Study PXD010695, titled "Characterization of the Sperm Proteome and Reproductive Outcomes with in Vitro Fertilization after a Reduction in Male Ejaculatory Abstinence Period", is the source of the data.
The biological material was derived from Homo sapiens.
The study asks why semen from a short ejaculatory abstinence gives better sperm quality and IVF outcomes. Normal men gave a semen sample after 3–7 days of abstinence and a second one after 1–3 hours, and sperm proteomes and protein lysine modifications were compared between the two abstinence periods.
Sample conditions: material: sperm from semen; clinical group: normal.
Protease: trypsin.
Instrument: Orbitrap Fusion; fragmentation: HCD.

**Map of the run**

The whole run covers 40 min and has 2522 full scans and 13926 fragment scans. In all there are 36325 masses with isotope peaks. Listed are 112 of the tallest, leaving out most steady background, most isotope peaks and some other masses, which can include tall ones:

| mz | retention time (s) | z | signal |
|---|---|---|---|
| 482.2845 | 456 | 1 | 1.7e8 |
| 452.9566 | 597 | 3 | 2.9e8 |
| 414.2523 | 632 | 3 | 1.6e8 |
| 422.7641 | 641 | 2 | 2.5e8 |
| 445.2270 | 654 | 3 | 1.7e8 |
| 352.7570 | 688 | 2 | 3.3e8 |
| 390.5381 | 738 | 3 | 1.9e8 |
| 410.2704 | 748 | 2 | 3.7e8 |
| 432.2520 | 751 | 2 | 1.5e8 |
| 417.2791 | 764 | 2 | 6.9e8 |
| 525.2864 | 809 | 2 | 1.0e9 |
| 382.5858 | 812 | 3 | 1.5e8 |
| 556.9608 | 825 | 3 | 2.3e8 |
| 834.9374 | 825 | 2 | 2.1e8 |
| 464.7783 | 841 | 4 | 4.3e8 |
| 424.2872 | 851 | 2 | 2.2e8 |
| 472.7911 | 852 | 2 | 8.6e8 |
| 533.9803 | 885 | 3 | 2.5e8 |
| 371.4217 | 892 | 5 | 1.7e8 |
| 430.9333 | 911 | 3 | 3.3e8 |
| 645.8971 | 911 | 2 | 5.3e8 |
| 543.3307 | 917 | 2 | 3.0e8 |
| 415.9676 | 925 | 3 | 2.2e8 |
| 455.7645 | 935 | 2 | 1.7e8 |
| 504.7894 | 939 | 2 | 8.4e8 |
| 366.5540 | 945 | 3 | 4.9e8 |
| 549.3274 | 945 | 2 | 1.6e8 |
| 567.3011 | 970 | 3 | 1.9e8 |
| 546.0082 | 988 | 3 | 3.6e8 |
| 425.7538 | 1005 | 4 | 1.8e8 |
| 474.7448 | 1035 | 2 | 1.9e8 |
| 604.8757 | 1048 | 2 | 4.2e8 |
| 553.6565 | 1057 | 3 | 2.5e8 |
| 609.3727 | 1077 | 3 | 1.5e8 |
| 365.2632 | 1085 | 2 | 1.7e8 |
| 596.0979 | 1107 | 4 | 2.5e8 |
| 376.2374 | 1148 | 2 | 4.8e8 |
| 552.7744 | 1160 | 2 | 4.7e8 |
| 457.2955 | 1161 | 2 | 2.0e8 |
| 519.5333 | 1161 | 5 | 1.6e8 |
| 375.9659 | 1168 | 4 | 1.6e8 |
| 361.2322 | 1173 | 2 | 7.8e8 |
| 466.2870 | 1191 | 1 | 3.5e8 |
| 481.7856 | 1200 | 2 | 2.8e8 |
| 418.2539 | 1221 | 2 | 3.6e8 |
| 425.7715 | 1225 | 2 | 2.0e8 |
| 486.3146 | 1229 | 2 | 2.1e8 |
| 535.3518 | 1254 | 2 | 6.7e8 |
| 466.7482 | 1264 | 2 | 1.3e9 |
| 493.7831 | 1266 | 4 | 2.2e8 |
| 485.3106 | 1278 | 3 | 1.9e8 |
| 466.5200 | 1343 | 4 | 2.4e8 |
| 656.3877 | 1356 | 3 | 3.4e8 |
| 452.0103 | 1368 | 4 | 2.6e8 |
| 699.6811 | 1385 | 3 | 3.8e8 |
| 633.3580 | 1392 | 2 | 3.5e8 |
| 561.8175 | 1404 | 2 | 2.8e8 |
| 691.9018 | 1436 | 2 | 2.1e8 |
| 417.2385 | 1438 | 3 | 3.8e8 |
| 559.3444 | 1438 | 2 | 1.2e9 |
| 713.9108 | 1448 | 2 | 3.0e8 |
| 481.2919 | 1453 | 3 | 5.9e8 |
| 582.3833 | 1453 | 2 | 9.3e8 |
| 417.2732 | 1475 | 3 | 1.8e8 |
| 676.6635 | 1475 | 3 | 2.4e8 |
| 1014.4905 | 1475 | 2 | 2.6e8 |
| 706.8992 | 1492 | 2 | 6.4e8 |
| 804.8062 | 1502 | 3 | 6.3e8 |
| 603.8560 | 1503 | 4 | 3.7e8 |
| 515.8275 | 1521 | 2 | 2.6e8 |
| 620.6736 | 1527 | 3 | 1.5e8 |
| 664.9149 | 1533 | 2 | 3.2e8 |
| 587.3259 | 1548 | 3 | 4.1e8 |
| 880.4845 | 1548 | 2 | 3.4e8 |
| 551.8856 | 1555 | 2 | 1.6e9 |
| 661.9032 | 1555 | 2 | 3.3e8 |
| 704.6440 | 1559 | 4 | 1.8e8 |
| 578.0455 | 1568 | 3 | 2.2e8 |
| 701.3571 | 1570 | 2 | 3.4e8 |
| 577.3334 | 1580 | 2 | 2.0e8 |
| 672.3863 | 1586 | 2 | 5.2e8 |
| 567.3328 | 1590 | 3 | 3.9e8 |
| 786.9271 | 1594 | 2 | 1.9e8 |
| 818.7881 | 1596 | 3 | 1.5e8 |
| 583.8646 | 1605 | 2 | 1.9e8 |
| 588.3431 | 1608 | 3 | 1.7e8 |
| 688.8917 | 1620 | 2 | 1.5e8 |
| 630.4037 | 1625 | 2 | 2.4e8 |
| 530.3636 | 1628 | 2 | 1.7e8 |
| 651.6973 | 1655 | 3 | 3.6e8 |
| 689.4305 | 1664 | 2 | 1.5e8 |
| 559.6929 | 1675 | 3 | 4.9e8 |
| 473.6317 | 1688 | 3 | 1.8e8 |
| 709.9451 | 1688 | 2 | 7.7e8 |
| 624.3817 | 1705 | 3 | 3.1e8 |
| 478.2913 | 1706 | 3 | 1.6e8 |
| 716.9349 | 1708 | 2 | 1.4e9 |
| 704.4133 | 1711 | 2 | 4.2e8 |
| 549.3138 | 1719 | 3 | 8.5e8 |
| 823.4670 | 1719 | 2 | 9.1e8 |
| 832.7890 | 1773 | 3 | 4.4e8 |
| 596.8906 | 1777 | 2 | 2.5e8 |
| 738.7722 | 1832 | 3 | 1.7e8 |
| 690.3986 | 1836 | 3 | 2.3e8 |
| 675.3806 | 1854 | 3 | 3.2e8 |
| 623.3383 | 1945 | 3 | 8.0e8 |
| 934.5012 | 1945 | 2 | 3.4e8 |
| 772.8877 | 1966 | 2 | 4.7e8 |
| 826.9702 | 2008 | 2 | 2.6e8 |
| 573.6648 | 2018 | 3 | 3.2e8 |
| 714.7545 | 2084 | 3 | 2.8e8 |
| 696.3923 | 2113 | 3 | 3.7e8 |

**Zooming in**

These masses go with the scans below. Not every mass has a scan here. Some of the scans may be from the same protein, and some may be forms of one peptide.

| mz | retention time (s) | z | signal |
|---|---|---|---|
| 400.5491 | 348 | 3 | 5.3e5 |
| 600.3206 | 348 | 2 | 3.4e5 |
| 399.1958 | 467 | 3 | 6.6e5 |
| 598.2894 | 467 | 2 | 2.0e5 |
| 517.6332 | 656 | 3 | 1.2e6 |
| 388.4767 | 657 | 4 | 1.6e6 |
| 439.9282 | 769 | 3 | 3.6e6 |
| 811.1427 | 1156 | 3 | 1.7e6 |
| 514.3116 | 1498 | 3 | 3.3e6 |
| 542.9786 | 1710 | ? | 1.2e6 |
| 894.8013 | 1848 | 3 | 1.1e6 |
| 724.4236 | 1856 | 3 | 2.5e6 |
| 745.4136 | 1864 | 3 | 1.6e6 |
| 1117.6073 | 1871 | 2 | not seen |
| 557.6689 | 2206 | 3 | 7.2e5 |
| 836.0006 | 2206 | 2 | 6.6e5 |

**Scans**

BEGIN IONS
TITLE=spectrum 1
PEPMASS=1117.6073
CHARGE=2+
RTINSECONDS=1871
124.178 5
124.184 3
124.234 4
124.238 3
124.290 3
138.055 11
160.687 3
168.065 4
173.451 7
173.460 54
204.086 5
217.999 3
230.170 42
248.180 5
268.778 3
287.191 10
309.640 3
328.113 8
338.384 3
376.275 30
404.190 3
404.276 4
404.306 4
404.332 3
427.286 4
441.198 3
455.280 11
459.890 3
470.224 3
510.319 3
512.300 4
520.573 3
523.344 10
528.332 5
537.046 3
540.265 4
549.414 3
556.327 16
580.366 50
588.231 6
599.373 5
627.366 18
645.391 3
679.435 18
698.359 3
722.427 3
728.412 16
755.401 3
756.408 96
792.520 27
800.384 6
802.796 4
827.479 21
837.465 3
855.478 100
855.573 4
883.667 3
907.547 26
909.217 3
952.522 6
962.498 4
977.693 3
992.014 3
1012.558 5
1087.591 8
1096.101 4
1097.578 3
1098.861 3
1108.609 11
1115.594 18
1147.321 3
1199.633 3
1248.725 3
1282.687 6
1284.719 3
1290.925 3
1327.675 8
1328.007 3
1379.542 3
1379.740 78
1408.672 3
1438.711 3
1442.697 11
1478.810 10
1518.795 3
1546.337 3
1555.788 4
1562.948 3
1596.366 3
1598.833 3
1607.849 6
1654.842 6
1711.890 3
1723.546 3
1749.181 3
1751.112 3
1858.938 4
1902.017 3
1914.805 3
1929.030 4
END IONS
Candidates, best first:
- (+229.16)-GPATAEVPYPDDLVGFK(+229.16) (99%)
Protein: Superkiller complex protein 2 (SKIC2, Q15477)
Fragment annotation: y1 = 376.275, y2 = 523.344, y3 = 580.366, y4 = 679.435, y5 = 792.520, y6 = 907.547, y9 = 1282.687, y10 = 1379.740, y11 = 1478.810, y12 = 1607.849, b1 = 287.191, b3 = 455.280, b4 = 556.327, b5 = 627.366, b6 = 756.408, b7 = 855.478, b8 = 952.522, b9 = 1115.594, b11 = 1327.675, b12 = 1442.697, b13 = 1555.788, b14 = 1654.842, b15 = 1711.890, b16 = 1858.938, b7-H2O = 837.465, b9-H2O = 1097.578, a3 = 427.286, a4 = 528.332, a5 = 599.373, a6 = 728.412, a7 = 827.479, a9 = 1087.591, precursor-H2O²⁺ = 1108.609, int PDD = 328.113, int PDDL = 441.198, int PATAE = 470.224, int PDDLV = 540.265, int PYPDD = 588.231, whole tag = 230.170

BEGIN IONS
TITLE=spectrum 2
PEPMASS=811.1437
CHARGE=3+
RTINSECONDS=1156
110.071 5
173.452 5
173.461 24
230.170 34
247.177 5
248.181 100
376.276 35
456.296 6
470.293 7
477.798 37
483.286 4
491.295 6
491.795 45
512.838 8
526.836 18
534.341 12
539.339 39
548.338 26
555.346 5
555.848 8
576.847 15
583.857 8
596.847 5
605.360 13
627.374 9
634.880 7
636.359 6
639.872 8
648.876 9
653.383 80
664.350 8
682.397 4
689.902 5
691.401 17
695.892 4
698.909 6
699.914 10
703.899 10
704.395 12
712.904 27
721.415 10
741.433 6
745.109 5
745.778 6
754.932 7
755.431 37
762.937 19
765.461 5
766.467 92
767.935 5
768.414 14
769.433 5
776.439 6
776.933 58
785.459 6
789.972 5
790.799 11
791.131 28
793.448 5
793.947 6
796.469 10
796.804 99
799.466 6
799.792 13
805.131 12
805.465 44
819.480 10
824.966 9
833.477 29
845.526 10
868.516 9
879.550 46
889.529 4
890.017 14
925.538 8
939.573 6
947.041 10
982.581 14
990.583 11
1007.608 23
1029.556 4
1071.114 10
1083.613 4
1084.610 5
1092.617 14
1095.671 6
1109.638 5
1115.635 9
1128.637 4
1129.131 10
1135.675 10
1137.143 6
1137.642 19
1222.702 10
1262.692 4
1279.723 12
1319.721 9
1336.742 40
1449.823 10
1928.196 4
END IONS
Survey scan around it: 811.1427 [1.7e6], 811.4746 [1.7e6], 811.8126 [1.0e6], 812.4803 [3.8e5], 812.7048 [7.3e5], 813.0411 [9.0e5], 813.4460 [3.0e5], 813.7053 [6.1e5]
Candidates, best first: unassigned

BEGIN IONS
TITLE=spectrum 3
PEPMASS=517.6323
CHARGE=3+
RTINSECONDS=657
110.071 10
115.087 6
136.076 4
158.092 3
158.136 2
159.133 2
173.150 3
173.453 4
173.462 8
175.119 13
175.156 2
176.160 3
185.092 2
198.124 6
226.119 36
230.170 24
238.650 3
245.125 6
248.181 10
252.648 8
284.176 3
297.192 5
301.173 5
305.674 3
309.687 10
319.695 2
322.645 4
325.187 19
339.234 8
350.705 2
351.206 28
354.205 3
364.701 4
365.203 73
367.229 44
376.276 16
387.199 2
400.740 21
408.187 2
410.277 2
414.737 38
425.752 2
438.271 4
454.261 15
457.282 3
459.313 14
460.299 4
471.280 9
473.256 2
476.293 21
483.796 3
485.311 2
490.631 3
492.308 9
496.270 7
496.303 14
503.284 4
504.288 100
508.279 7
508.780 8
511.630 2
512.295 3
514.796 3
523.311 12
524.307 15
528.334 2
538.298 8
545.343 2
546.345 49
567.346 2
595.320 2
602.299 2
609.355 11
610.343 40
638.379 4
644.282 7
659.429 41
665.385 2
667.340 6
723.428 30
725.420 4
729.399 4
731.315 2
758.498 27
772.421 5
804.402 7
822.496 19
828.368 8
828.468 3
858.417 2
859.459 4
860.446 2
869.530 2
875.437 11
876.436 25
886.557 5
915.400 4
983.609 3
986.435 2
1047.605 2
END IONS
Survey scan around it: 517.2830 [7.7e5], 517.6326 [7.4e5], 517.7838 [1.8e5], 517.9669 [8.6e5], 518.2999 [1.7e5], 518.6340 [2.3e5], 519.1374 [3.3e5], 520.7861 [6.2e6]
Candidates, best first:
- (+229.16)-HHPQVLSM(+15.99)K(+229.16) (90%)
Protein: Bifunctional purine biosynthesis protein ATIC (ATIC, P31939)
Fragment annotation: y1 = 376.276, y2 = 523.311, y3 = 610.343, y3²⁺ = 305.674, y4 = 723.428, y5 = 822.496, y7 = 1047.605, y7²⁺ = 524.307, b1 = 367.229, b2 = 504.288, b2²⁺ = 252.648, b3²⁺ = 301.173, b4 = 729.399, b4²⁺ = 365.203, b5 = 828.468, b5²⁺ = 414.737, b6²⁺ = 471.280, b7²⁺ = 514.796, y2-CH4SO = 459.313, y3-CH4SO = 546.345, y4-CH4SO = 659.429, y5-CH4SO = 758.498, y6-CH4SO = 886.557, y7-CH4SO = 983.609, y7-CH4SO²⁺ = 492.308, a1 = 339.234, a2 = 476.293, precursor-CH4SO³⁺ = 496.303, precursor-H2O³⁺ = 511.630, int PQ-CO = 198.124, int PQ = 226.119, int PQV = 325.187, int PQVL = 438.271, imm(H) = 110.071, whole tag = 230.170

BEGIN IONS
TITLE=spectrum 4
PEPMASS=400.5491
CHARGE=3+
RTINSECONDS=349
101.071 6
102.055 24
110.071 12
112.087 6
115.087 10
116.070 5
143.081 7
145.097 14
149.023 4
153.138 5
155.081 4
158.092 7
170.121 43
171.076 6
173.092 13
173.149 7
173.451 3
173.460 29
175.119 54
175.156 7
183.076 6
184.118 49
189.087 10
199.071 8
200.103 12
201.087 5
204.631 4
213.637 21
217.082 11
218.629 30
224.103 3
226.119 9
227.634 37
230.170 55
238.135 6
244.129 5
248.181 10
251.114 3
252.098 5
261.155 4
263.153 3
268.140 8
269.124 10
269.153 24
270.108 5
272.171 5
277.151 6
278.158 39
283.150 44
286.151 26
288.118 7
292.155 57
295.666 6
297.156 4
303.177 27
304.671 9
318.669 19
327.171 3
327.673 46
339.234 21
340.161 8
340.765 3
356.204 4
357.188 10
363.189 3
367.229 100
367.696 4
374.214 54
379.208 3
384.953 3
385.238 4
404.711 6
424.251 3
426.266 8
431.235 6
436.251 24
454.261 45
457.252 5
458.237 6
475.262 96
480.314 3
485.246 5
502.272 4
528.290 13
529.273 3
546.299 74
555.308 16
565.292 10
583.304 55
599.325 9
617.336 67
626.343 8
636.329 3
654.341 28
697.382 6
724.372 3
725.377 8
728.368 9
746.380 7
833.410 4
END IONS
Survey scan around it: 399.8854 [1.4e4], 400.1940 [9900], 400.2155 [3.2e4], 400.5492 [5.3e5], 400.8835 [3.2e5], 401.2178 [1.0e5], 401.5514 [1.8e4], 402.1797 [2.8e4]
Candidates, best first:
- (+229.16)-HSEAATAQR (99%)
Protein: Heterogeneous nuclear ribonucleoprotein D0 (HNRNPD, Q14103)
Fragment annotation: y1 = 175.119, y2 = 303.177, y3 = 374.214, y4 = 475.262, y4²⁺ = 238.135, y5 = 546.299, y6 = 617.336, y7 = 746.380, y8 = 833.410, b1 = 367.229, b1²⁺ = 184.118, b2 = 454.261, b2²⁺ = 227.634, b3 = 583.304, b3²⁺ = 292.155, b4 = 654.341, b4²⁺ = 327.673, b5 = 725.377, b5²⁺ = 363.189, y1-NH3 = 158.092, y2-NH3 = 286.151, y3-H2O = 356.204, y3-NH3 = 357.188, y4-H2O = 457.252, y4-NH3 = 458.237, y5-H2O = 528.290, y5-NH3 = 529.273, y6-H2O = 599.325, y7-H2O = 728.368, b2-H2O = 436.251, b2-H2O²⁺ = 218.629, b3-H2O = 565.292, b3-H2O²⁺ = 283.150, b4-H2O = 636.329, b4-H2O²⁺ = 318.669, b6-H2O²⁺ = 404.711, a1 = 339.234, a2 = 426.266, a3 = 555.308, a4 = 626.343, a5 = 697.382, int AA-CO = 115.087, int AA = 143.081, int AT-CO = 145.097, int AT-H2O = 155.081, int AT = 173.092, int EA-H2O = 183.076, int SE-CO = 189.087, int SE-H2O = 199.071, int AQ = 200.103, int EA = 201.087, int SE = 217.082, int AAT-H2O = 226.119, int AAT = 244.129, int SEA-H2O = 270.108, int SEA = 288.118, imm(Q) = 101.071, imm(E) = 102.055, imm(H) = 110.071, imm(R-NH3) = 112.087, whole tag = 230.170

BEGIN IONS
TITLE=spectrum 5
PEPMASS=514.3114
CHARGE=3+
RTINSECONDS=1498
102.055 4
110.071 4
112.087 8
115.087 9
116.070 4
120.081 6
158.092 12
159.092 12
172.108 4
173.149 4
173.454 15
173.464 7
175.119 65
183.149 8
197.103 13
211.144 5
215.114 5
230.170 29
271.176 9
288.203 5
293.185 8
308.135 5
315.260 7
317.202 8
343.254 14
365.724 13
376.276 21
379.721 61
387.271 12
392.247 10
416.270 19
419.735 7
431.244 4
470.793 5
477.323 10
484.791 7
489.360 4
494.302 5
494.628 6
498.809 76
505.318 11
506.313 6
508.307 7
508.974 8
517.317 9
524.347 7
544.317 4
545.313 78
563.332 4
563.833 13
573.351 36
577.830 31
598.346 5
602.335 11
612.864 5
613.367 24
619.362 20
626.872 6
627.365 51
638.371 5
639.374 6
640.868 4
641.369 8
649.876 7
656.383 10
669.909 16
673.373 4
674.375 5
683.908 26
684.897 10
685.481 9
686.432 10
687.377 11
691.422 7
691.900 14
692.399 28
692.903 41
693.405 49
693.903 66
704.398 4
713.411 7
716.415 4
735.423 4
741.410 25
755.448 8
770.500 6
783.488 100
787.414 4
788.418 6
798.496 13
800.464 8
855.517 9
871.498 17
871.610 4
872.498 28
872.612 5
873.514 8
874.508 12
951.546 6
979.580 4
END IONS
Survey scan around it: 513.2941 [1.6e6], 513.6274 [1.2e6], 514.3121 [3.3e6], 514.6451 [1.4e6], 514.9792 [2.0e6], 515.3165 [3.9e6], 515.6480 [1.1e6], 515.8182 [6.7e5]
Candidates, best first:
- (+229.16)-SVEGRPLWVLR (99%)
Protein: Carboxypeptidase D (CPD, O75976)
Fragment annotation: y1 = 175.119, y2 = 288.203, y3 = 387.271, y4 = 573.351, y5 = 686.432, y6 = 783.488, y6²⁺ = 392.247, y8²⁺ = 498.809, y9²⁺ = 563.332, y10²⁺ = 612.864, b1 = 317.202, b2 = 416.270, b3 = 545.313, b4 = 602.335, b5²⁺ = 379.721, b7²⁺ = 484.791, b8²⁺ = 577.830, b9²⁺ = 627.365, b10²⁺ = 683.908, y1-NH3 = 158.092, y2-NH3 = 271.176, y8-NH3 = 979.580, b5-NH3 = 741.410, b6-NH3²⁺ = 419.735, b7-NH3 = 951.546, a3 = 517.317, precursor-H2O³⁺ = 508.307, int PL-CO = 183.149, int PL = 211.144, imm(E) = 102.055, imm(R-NH3) = 112.087, imm(W) = 159.092, whole tag = 230.170

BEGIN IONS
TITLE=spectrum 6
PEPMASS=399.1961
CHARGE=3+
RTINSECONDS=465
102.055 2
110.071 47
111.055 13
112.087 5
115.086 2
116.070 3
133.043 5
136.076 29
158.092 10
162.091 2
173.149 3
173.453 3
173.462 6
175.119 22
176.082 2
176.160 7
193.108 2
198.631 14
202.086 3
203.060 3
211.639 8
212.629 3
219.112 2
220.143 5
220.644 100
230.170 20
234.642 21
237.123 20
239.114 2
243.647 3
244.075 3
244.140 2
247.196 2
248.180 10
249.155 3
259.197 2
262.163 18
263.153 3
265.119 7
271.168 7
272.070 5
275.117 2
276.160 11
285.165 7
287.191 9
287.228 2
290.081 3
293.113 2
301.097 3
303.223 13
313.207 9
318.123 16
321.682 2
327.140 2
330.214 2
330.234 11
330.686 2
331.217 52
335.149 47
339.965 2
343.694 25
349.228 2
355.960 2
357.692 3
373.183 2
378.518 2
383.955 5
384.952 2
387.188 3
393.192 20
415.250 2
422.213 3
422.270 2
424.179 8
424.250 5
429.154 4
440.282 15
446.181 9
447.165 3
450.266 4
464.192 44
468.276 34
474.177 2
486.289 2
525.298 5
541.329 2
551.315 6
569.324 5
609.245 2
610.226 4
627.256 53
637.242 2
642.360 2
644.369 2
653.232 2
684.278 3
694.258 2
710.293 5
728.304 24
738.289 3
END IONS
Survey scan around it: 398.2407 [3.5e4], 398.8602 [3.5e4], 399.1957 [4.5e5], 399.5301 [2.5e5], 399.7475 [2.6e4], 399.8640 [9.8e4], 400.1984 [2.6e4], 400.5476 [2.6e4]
Candidates, best first:
- (+229.16)-THTYEC(+57.02)R (99%)
Protein: DNA-directed RNA polymerase II subunit RPB2 (POLR2B, P30876)
Fragment annotation: y1 = 175.119, y2 = 335.149, y3 = 464.192, y4 = 627.256, y5 = 728.304, b1 = 331.217, b2 = 468.276, b2²⁺ = 234.642, b3 = 569.324, b3²⁺ = 285.165, y1-NH3 = 158.092, y2-NH3 = 318.123, y3-H2O = 446.181, y3-NH3 = 447.165, y4-H2O = 609.245, y4-NH3 = 610.226, y5-H2O = 710.293, y6-H2O²⁺ = 424.179, b2-H2O = 450.266, b3-H2O = 551.315, b3-H2O²⁺ = 276.160, b4-H2O²⁺ = 357.692, b5-H2O²⁺ = 422.213, a1 = 303.223, a2 = 440.282, a3 = 541.329, precursor-H2O³⁺ = 393.192, int TY-CO = 237.123, int HT = 239.114, int TY = 265.119, int EC(+57.02)-H2O = 272.070, int EC(+57.02) = 290.081, int YE = 293.113, imm(E) = 102.055, imm(H) = 110.071, imm(R-NH3) = 112.087, imm(C(cam)) = 133.043, imm(Y) = 136.076, whole tag = 230.170

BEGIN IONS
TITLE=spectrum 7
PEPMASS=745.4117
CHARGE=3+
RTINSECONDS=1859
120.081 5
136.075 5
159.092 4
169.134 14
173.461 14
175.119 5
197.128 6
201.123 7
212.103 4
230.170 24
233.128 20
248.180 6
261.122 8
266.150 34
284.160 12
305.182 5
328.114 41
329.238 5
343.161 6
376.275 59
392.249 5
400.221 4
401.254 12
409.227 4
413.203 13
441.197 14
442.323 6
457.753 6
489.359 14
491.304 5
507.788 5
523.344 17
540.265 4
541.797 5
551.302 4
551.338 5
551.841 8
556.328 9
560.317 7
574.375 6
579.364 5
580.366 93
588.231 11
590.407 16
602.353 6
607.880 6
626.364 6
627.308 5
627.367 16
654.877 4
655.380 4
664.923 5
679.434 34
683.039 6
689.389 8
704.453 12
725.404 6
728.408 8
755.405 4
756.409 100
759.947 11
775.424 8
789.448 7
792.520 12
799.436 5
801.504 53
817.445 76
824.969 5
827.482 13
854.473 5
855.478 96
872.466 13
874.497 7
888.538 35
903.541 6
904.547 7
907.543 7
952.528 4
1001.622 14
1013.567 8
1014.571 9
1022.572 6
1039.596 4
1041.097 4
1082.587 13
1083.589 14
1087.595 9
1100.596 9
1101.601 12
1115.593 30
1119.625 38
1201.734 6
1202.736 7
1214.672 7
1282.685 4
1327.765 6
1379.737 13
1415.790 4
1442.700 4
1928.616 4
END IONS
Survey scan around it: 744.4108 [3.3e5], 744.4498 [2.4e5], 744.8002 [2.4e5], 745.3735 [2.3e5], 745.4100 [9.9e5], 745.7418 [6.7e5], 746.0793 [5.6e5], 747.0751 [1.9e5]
The same neutral mass as scan 1, at another charge and at about the same time. Shared peaks include scan 1's y1, y2, y3, y4, y5, y6, y9 and y10.
Candidates, best first:
- (+229.16)-GPATAEVPYPDDLVGFK(+229.16) (99%)
Protein: Superkiller complex protein 2 (SKIC2, Q15477)
Fragment annotation: y1 = 376.275, y2 = 523.344, y3 = 580.366, y4 = 679.434, y5 = 792.520, y6 = 907.543, y7 = 1022.572, y8 = 1119.625, y8²⁺ = 560.317, y9 = 1282.685, y10 = 1379.737, b4 = 556.328, b5 = 627.367, b6 = 756.409, b7 = 855.478, b8 = 952.528, b9 = 1115.593, b12 = 1442.700, a7 = 827.482, a9 = 1087.595, int VP-CO = 169.134, int VP = 197.128, int PY-CO = 233.128, int PY = 261.122, int PDD = 328.114, int PDDL = 441.197, int PDDLV = 540.265, int PYPDD = 588.231, imm(F) = 120.081, imm(Y) = 136.075, whole tag = 230.170

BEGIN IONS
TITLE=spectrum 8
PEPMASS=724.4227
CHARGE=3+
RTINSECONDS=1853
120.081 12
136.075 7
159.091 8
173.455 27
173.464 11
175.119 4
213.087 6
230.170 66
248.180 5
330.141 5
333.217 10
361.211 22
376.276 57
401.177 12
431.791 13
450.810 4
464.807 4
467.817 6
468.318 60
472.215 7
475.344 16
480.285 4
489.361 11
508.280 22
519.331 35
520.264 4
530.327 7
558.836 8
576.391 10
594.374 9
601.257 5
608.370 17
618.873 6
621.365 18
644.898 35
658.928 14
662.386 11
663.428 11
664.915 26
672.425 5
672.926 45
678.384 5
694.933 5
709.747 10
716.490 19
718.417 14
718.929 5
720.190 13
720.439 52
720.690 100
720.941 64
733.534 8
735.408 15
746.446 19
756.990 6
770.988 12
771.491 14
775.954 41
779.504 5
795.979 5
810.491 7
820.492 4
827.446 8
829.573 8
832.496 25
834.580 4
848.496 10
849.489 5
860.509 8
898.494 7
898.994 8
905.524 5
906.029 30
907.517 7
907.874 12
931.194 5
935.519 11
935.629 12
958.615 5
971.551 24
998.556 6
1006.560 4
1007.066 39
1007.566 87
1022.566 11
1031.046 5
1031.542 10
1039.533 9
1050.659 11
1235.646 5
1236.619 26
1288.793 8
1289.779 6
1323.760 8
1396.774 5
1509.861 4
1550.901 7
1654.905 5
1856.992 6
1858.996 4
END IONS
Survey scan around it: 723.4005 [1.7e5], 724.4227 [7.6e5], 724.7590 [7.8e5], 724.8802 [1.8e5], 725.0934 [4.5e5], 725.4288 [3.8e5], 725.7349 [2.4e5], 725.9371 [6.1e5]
Candidates, best first:
- (+229.16)-MFIGGLSWDTTK(+229.16)K(+229.16) (99%)
Protein: Heterogeneous nuclear ribonucleoprotein D0 (HNRNPD, Q14103)
Fragment annotation: y1 = 376.276, y2 = 733.534, y3 = 834.580, y4 = 935.629, y4²⁺ = 468.318, y5 = 1050.659, y6²⁺ = 618.873, y7 = 1323.760, y7²⁺ = 662.386, y8²⁺ = 718.929, y10 = 1550.901, y10²⁺ = 775.954, y11²⁺ = 832.496, y12²⁺ = 906.029, b1 = 361.211, b2 = 508.280, b3 = 621.365, b4 = 678.384, b5 = 735.408, b6 = 848.496, b7 = 935.519, b9 = 1236.619, b12²⁺ = 898.494, a1 = 333.217, a2 = 480.285, a6 = 820.492, precursor-H2O³⁺ = 718.417, imm(F) = 120.081, imm(W) = 159.091, whole tag = 230.170, b12²⁺+i = 898.994

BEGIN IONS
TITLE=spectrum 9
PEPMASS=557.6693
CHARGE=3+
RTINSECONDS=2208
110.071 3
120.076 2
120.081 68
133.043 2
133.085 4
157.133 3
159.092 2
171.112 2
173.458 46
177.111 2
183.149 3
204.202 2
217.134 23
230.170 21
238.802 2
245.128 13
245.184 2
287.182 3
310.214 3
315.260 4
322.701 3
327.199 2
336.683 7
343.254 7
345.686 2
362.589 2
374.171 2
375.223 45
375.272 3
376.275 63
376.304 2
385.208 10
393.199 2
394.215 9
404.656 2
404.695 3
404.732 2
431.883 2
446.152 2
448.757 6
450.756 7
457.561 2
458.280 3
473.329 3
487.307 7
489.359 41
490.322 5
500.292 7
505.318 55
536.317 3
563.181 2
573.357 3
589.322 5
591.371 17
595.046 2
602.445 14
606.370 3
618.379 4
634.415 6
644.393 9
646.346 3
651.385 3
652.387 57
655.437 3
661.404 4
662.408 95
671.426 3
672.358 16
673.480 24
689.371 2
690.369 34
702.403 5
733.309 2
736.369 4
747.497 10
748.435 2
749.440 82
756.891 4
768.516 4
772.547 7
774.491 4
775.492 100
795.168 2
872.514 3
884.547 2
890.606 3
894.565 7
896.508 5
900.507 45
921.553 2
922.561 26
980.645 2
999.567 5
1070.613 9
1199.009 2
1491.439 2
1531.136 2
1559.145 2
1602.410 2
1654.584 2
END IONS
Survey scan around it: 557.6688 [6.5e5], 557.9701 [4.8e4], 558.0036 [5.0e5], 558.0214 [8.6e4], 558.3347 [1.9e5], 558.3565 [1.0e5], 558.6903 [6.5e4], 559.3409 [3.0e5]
Candidates, best first:
- (+229.16)-LFTALFPFEK(+229.16) (99%)
Protein: Integrin alpha-M (ITGAM, P11215)
Fragment annotation: y1 = 376.275, y2 = 505.318, y3 = 652.387, y4 = 749.440, y4²⁺ = 375.223, y5 = 896.508, y5²⁺ = 448.757, b1 = 343.254, b2 = 490.322, b3 = 591.371, b4 = 662.408, b5 = 775.492, b6 = 922.561, y2-H2O = 487.307, b3-H2O = 573.357, b4-H2O = 644.393, a1 = 315.260, a4 = 634.415, a5 = 747.497, a6 = 894.565, int FP-CO = 217.134, int FP = 245.128, int PFE = 374.171, imm(F) = 120.081, whole tag = 230.170

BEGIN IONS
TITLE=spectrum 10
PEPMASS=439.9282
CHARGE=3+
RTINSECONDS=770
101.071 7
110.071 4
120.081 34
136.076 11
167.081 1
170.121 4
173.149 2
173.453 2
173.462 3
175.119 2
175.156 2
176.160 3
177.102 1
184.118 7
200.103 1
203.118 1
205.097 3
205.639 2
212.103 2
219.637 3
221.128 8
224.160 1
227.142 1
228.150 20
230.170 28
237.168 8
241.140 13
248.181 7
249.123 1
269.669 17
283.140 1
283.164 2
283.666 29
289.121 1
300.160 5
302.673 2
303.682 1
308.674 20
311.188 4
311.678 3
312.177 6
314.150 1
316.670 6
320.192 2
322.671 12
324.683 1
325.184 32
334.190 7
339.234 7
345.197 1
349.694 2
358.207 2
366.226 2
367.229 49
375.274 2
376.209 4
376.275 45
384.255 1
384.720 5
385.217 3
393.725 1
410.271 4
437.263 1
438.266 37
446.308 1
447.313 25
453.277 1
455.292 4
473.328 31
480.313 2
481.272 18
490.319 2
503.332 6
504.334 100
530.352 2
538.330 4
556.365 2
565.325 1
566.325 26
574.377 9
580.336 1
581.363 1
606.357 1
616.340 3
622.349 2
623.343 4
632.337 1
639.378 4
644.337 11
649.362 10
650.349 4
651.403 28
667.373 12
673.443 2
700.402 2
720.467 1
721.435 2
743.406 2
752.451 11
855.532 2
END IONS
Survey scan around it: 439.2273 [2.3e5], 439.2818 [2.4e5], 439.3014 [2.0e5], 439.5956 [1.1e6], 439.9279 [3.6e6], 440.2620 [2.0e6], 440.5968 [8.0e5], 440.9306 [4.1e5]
Candidates, best first:
- (+229.16)-HAQTFGAK(+229.16) (99%)
Protein: Superkiller complex protein 2 (SKIC2, Q15477)
Fragment annotation: y1 = 376.275, y2 = 447.313, y2²⁺ = 224.160, y3 = 504.334, y4 = 651.403, y5 = 752.451, b1 = 367.229, b1²⁺ = 184.118, b2 = 438.266, b2²⁺ = 219.637, b3 = 566.325, b3²⁺ = 283.666, b4 = 667.373, b4²⁺ = 334.190, b4-H2O = 649.362, b4-NH3 = 650.349, b4-H2O²⁺ = 325.184, a1 = 339.234, a2 = 410.271, a3 = 538.330, a4 = 639.378, int FG-CO = 177.102, int AQ = 200.103, int FG = 205.097, int TF-CO = 221.128, int TF = 249.123, imm(Q) = 101.071, imm(H) = 110.071, imm(F) = 120.081, whole tag = 230.170
Likely co-fragmented peptide: (+229.16)-HNYVTPK(+229.16) (3+, m/z 439.60): y2 = 473.328, b2 = 481.272, y3 = 574.377, b3 = 644.337, y4 = 673.443, b4 = 743.406

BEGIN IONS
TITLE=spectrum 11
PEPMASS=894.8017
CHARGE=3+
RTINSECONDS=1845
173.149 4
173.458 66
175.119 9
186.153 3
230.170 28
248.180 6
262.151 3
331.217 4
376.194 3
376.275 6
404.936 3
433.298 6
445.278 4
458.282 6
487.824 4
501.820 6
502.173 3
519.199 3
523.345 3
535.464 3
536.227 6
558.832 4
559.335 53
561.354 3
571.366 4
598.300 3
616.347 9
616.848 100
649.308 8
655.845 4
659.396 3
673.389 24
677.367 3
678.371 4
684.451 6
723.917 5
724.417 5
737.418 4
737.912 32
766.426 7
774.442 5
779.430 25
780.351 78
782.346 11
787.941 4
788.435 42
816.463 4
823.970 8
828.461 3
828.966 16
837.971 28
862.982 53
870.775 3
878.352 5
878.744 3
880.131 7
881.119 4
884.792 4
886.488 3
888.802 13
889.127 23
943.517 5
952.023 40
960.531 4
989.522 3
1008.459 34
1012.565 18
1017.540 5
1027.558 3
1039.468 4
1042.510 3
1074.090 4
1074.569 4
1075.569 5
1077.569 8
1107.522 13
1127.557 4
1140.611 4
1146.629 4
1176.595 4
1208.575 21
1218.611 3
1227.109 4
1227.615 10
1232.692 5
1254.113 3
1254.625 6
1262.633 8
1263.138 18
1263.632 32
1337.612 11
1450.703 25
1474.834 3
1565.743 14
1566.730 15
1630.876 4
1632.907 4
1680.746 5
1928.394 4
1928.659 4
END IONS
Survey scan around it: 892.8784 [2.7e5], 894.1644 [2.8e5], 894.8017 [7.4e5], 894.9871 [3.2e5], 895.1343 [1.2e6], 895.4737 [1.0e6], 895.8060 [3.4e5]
Candidates, best first:
- (+229.16)-TSNK(+229.16)IDDIETVIN(+0.98)MLC(+57.02)NSR (99%)
Protein: Sperm equatorial segment protein 1 (SPESP1, Q6UW49)
Fragment annotation: y1 = 175.119, y2 = 262.151, y3 = 376.194, y4 = 536.227, y5 = 649.308, y6 = 780.351, y8 = 1008.459, y9 = 1107.522, y10 = 1208.575, y11 = 1337.612, y12 = 1450.703, y13 = 1565.743, y14 = 1680.746, y18²⁺ = 1176.595, b1 = 331.217, b4²⁺ = 445.278, b5²⁺ = 501.820, b6²⁺ = 559.335, b7 = 1232.692, b7²⁺ = 616.848, b8²⁺ = 673.389, b9 = 1474.834, b9²⁺ = 737.912, b10²⁺ = 788.435, b11²⁺ = 837.971, b13²⁺ = 952.023, b14²⁺ = 1017.540, b15²⁺ = 1074.090, b18²⁺ = 1254.625, y4-NH3 = 519.199, y7-NH3 = 878.352, b10-H2O²⁺ = 779.430, b11-H2O²⁺ = 828.966, b13-NH3²⁺ = 943.517, precursor-H2O³⁺ = 888.802, precursor-NH3³⁺ = 889.127, whole tag = 230.170

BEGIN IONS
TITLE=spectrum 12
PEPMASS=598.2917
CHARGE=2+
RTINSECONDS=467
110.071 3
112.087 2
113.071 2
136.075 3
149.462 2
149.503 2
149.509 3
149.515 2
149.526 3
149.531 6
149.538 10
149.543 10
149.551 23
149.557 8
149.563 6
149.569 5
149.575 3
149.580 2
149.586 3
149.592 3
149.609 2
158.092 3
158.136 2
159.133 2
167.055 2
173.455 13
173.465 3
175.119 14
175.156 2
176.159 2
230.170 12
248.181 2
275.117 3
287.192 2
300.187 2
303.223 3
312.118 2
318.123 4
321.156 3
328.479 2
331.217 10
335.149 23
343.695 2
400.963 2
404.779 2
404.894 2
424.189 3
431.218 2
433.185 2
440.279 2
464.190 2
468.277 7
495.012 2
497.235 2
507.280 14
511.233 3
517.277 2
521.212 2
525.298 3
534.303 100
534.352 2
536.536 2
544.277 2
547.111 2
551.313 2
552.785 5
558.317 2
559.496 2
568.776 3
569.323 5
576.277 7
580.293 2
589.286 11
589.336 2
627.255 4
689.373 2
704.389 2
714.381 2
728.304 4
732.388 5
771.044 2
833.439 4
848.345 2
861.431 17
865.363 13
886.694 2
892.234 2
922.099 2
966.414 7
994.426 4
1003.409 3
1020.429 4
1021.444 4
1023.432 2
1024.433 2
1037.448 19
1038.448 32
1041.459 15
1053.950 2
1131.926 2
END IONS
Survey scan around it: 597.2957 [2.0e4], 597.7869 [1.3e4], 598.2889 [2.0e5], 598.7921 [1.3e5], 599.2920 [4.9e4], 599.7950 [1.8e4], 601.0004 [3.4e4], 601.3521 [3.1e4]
Same neutral mass as scan 6, at another charge and at about the same time. The peaks in common include scan 6's b1, b2, b3, y1, y2, y3, y4 and y5.
Candidates, best first:
- (+229.16)-THTYEC(+57.02)R (99%)
Protein: DNA-directed RNA polymerase II subunit RPB2 (POLR2B, P30876)
Fragment annotation: y1 = 175.119, y2 = 335.149, y3 = 464.190, y4 = 627.255, y5 = 728.304, y6 = 865.363, y6²⁺ = 433.185, b1 = 331.217, b2 = 468.277, b3 = 569.323, b4 = 732.388, b5 = 861.431, b5²⁺ = 431.218, b6²⁺ = 511.233, y1-NH3 = 158.092, y2-NH3 = 318.123, b3-H2O = 551.313, b4-H2O = 714.381, a1 = 303.223, a2 = 440.279, a4 = 704.389, a5 = 833.439, precursor-H2O²⁺ = 589.286, imm(H) = 110.071, imm(R-NH3) = 112.087, imm(Y) = 136.075, whole tag = 230.170

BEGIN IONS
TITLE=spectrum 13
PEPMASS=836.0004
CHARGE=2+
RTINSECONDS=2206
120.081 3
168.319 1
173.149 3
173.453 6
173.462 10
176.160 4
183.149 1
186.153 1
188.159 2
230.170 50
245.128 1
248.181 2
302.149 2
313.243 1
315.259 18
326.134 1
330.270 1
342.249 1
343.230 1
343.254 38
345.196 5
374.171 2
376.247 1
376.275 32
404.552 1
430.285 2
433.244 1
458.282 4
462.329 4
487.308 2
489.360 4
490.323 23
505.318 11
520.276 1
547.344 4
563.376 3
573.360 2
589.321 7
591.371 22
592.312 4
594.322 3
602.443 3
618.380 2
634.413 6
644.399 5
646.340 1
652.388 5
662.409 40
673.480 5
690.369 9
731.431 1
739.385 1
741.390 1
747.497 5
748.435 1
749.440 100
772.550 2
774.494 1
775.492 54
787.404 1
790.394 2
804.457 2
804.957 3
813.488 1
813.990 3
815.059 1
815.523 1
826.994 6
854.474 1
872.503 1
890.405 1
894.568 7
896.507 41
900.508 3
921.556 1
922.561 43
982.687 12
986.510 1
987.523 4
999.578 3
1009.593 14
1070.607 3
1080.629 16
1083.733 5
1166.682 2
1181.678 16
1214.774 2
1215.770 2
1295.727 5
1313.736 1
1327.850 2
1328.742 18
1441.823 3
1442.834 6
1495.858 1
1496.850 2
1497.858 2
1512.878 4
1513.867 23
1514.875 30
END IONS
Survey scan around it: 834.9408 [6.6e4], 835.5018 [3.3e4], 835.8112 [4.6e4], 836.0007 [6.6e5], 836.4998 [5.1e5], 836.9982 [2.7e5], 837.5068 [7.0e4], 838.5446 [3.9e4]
The same neutral mass as scan 9, in a different charge state and at about the same time. The peaks in common include scan 9's b4, b5, b6, y1, y2, y3, y4 and y5.
Candidates, best first:
- (+229.16)-LFTALFPFEK(+229.16) (99%)
Protein: Integrin alpha-M (ITGAM, P11215)
Fragment annotation: y1 = 376.275, y2 = 505.318, y3 = 652.388, y4 = 749.440, y5 = 896.507, y6 = 1009.593, y7 = 1080.629, y8 = 1181.678, y9 = 1328.742, b1 = 343.254, b2 = 490.323, b3 = 591.371, b4 = 662.409, b5 = 775.492, b6 = 922.561, b8 = 1166.682, b9 = 1295.727, y2-H2O = 487.308, y4-H2O = 731.431, b3-H2O = 573.360, b4-H2O = 644.399, a1 = 315.259, a2 = 462.329, a3 = 563.376, a4 = 634.413, a5 = 747.497, a6 = 894.568, precursor-H2O²⁺ = 826.994, int FP = 245.128, int PFE = 374.171, int FTAL = 433.244, imm(F) = 120.081, whole tag = 230.170

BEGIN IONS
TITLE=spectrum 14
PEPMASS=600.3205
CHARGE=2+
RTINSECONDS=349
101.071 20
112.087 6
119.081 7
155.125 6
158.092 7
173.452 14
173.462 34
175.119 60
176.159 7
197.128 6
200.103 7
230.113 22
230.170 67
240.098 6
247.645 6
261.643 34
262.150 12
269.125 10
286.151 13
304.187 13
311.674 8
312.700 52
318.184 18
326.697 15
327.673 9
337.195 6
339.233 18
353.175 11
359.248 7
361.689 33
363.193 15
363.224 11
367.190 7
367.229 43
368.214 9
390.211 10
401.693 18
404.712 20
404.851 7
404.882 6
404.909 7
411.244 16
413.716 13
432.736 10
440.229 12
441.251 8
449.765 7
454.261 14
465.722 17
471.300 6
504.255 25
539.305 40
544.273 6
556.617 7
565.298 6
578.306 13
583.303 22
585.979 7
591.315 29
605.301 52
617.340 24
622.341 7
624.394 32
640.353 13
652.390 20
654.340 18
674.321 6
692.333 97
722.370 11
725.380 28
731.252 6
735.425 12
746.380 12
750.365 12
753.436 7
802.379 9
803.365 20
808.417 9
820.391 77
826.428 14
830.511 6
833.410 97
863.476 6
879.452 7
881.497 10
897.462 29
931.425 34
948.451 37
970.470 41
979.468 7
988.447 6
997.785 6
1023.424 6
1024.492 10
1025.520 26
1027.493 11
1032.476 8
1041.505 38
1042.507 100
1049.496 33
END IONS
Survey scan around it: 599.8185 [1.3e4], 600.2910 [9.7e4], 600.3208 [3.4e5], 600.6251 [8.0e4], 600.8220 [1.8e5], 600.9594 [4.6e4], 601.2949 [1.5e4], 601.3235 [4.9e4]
The same neutral mass as scan 4, at another charge and at about the same time. Recurring here: scan 4's b4, b4²⁺, b5, b5²⁺, y1, y6, y7 and y8.
Candidates, best first:
- (+229.16)-HSEAATAQR (99%)
Protein: Heterogeneous nuclear ribonucleoprotein D0 (HNRNPD, Q14103)
Fragment annotation: y1 = 175.119, y6 = 617.340, y7 = 746.380, y8 = 833.410, b1 = 367.229, b2 = 454.261, b3 = 583.303, b4 = 654.340, b4²⁺ = 327.673, b5 = 725.380, b5²⁺ = 363.193, b6 = 826.428, b6²⁺ = 413.716, b7 = 897.462, b8 = 1025.520, y1-NH3 = 158.092, y2-NH3 = 286.151, b3-H2O = 565.298, b6-H2O = 808.417, b6-H2O²⁺ = 404.712, b7-H2O = 879.452, b7-H2O²⁺ = 440.229, b8-H2O²⁺ = 504.255, a1 = 339.233, precursor-H2O²⁺ = 591.315, imm(Q) = 101.071, imm(R-NH3) = 112.087, whole tag = 230.170

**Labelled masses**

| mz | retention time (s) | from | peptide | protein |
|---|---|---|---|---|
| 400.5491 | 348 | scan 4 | (+229.16)-HSEAATAQR | HNRNPD |
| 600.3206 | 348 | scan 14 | (+229.16)-HSEAATAQR | HNRNPD |
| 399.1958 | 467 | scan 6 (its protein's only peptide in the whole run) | (+229.16)-THTYEC(+57.02)R | POLR2B (rests on one peptide) |
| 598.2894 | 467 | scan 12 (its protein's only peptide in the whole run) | (+229.16)-THTYEC(+57.02)R | POLR2B (rests on one peptide) |
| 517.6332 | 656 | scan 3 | (+229.16)-HHPQVLSM(+15.99)K(+229.16) | ATIC |
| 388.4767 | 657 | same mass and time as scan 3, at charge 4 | (+229.16)-HHPQVLSM(+15.99)K(+229.16) | ATIC |
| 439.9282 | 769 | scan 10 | (+229.16)-HAQTFGAK(+229.16) | SKIC2 |
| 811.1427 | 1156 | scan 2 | unassigned | - |
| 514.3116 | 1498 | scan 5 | (+229.16)-SVEGRPLWVLR | CPD |
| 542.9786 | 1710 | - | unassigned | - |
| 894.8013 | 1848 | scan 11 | (+229.16)-TSNK(+229.16)IDDIETVIN(+0.98)MLC(+57.02)NSR | SPESP1 |
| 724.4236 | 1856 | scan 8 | (+229.16)-MFIGGLSWDTTK(+229.16)K(+229.16) | HNRNPD |
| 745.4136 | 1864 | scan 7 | (+229.16)-GPATAEVPYPDDLVGFK(+229.16) | SKIC2 |
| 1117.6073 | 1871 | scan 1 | (+229.16)-GPATAEVPYPDDLVGFK(+229.16) | SKIC2 |
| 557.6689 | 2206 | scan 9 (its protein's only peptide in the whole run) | (+229.16)-LFTALFPFEK(+229.16) | ITGAM (rests on one peptide) |
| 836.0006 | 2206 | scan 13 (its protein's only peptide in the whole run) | (+229.16)-LFTALFPFEK(+229.16) | ITGAM (rests on one peptide) |

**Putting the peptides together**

- Scans 1, 7 and 10: 2 peptides of Superkiller complex protein 2 (SKIC2, Q15477). These scans cover residues 532-539 and 889-905 of its 1246 residues.
- Scans 4, 8 and 14: 2 peptides of Heterogeneous nuclear ribonucleoprotein D0 (HNRNPD, Q14103). These scans cover residues 86-94 and 99-111 of its 355 residues.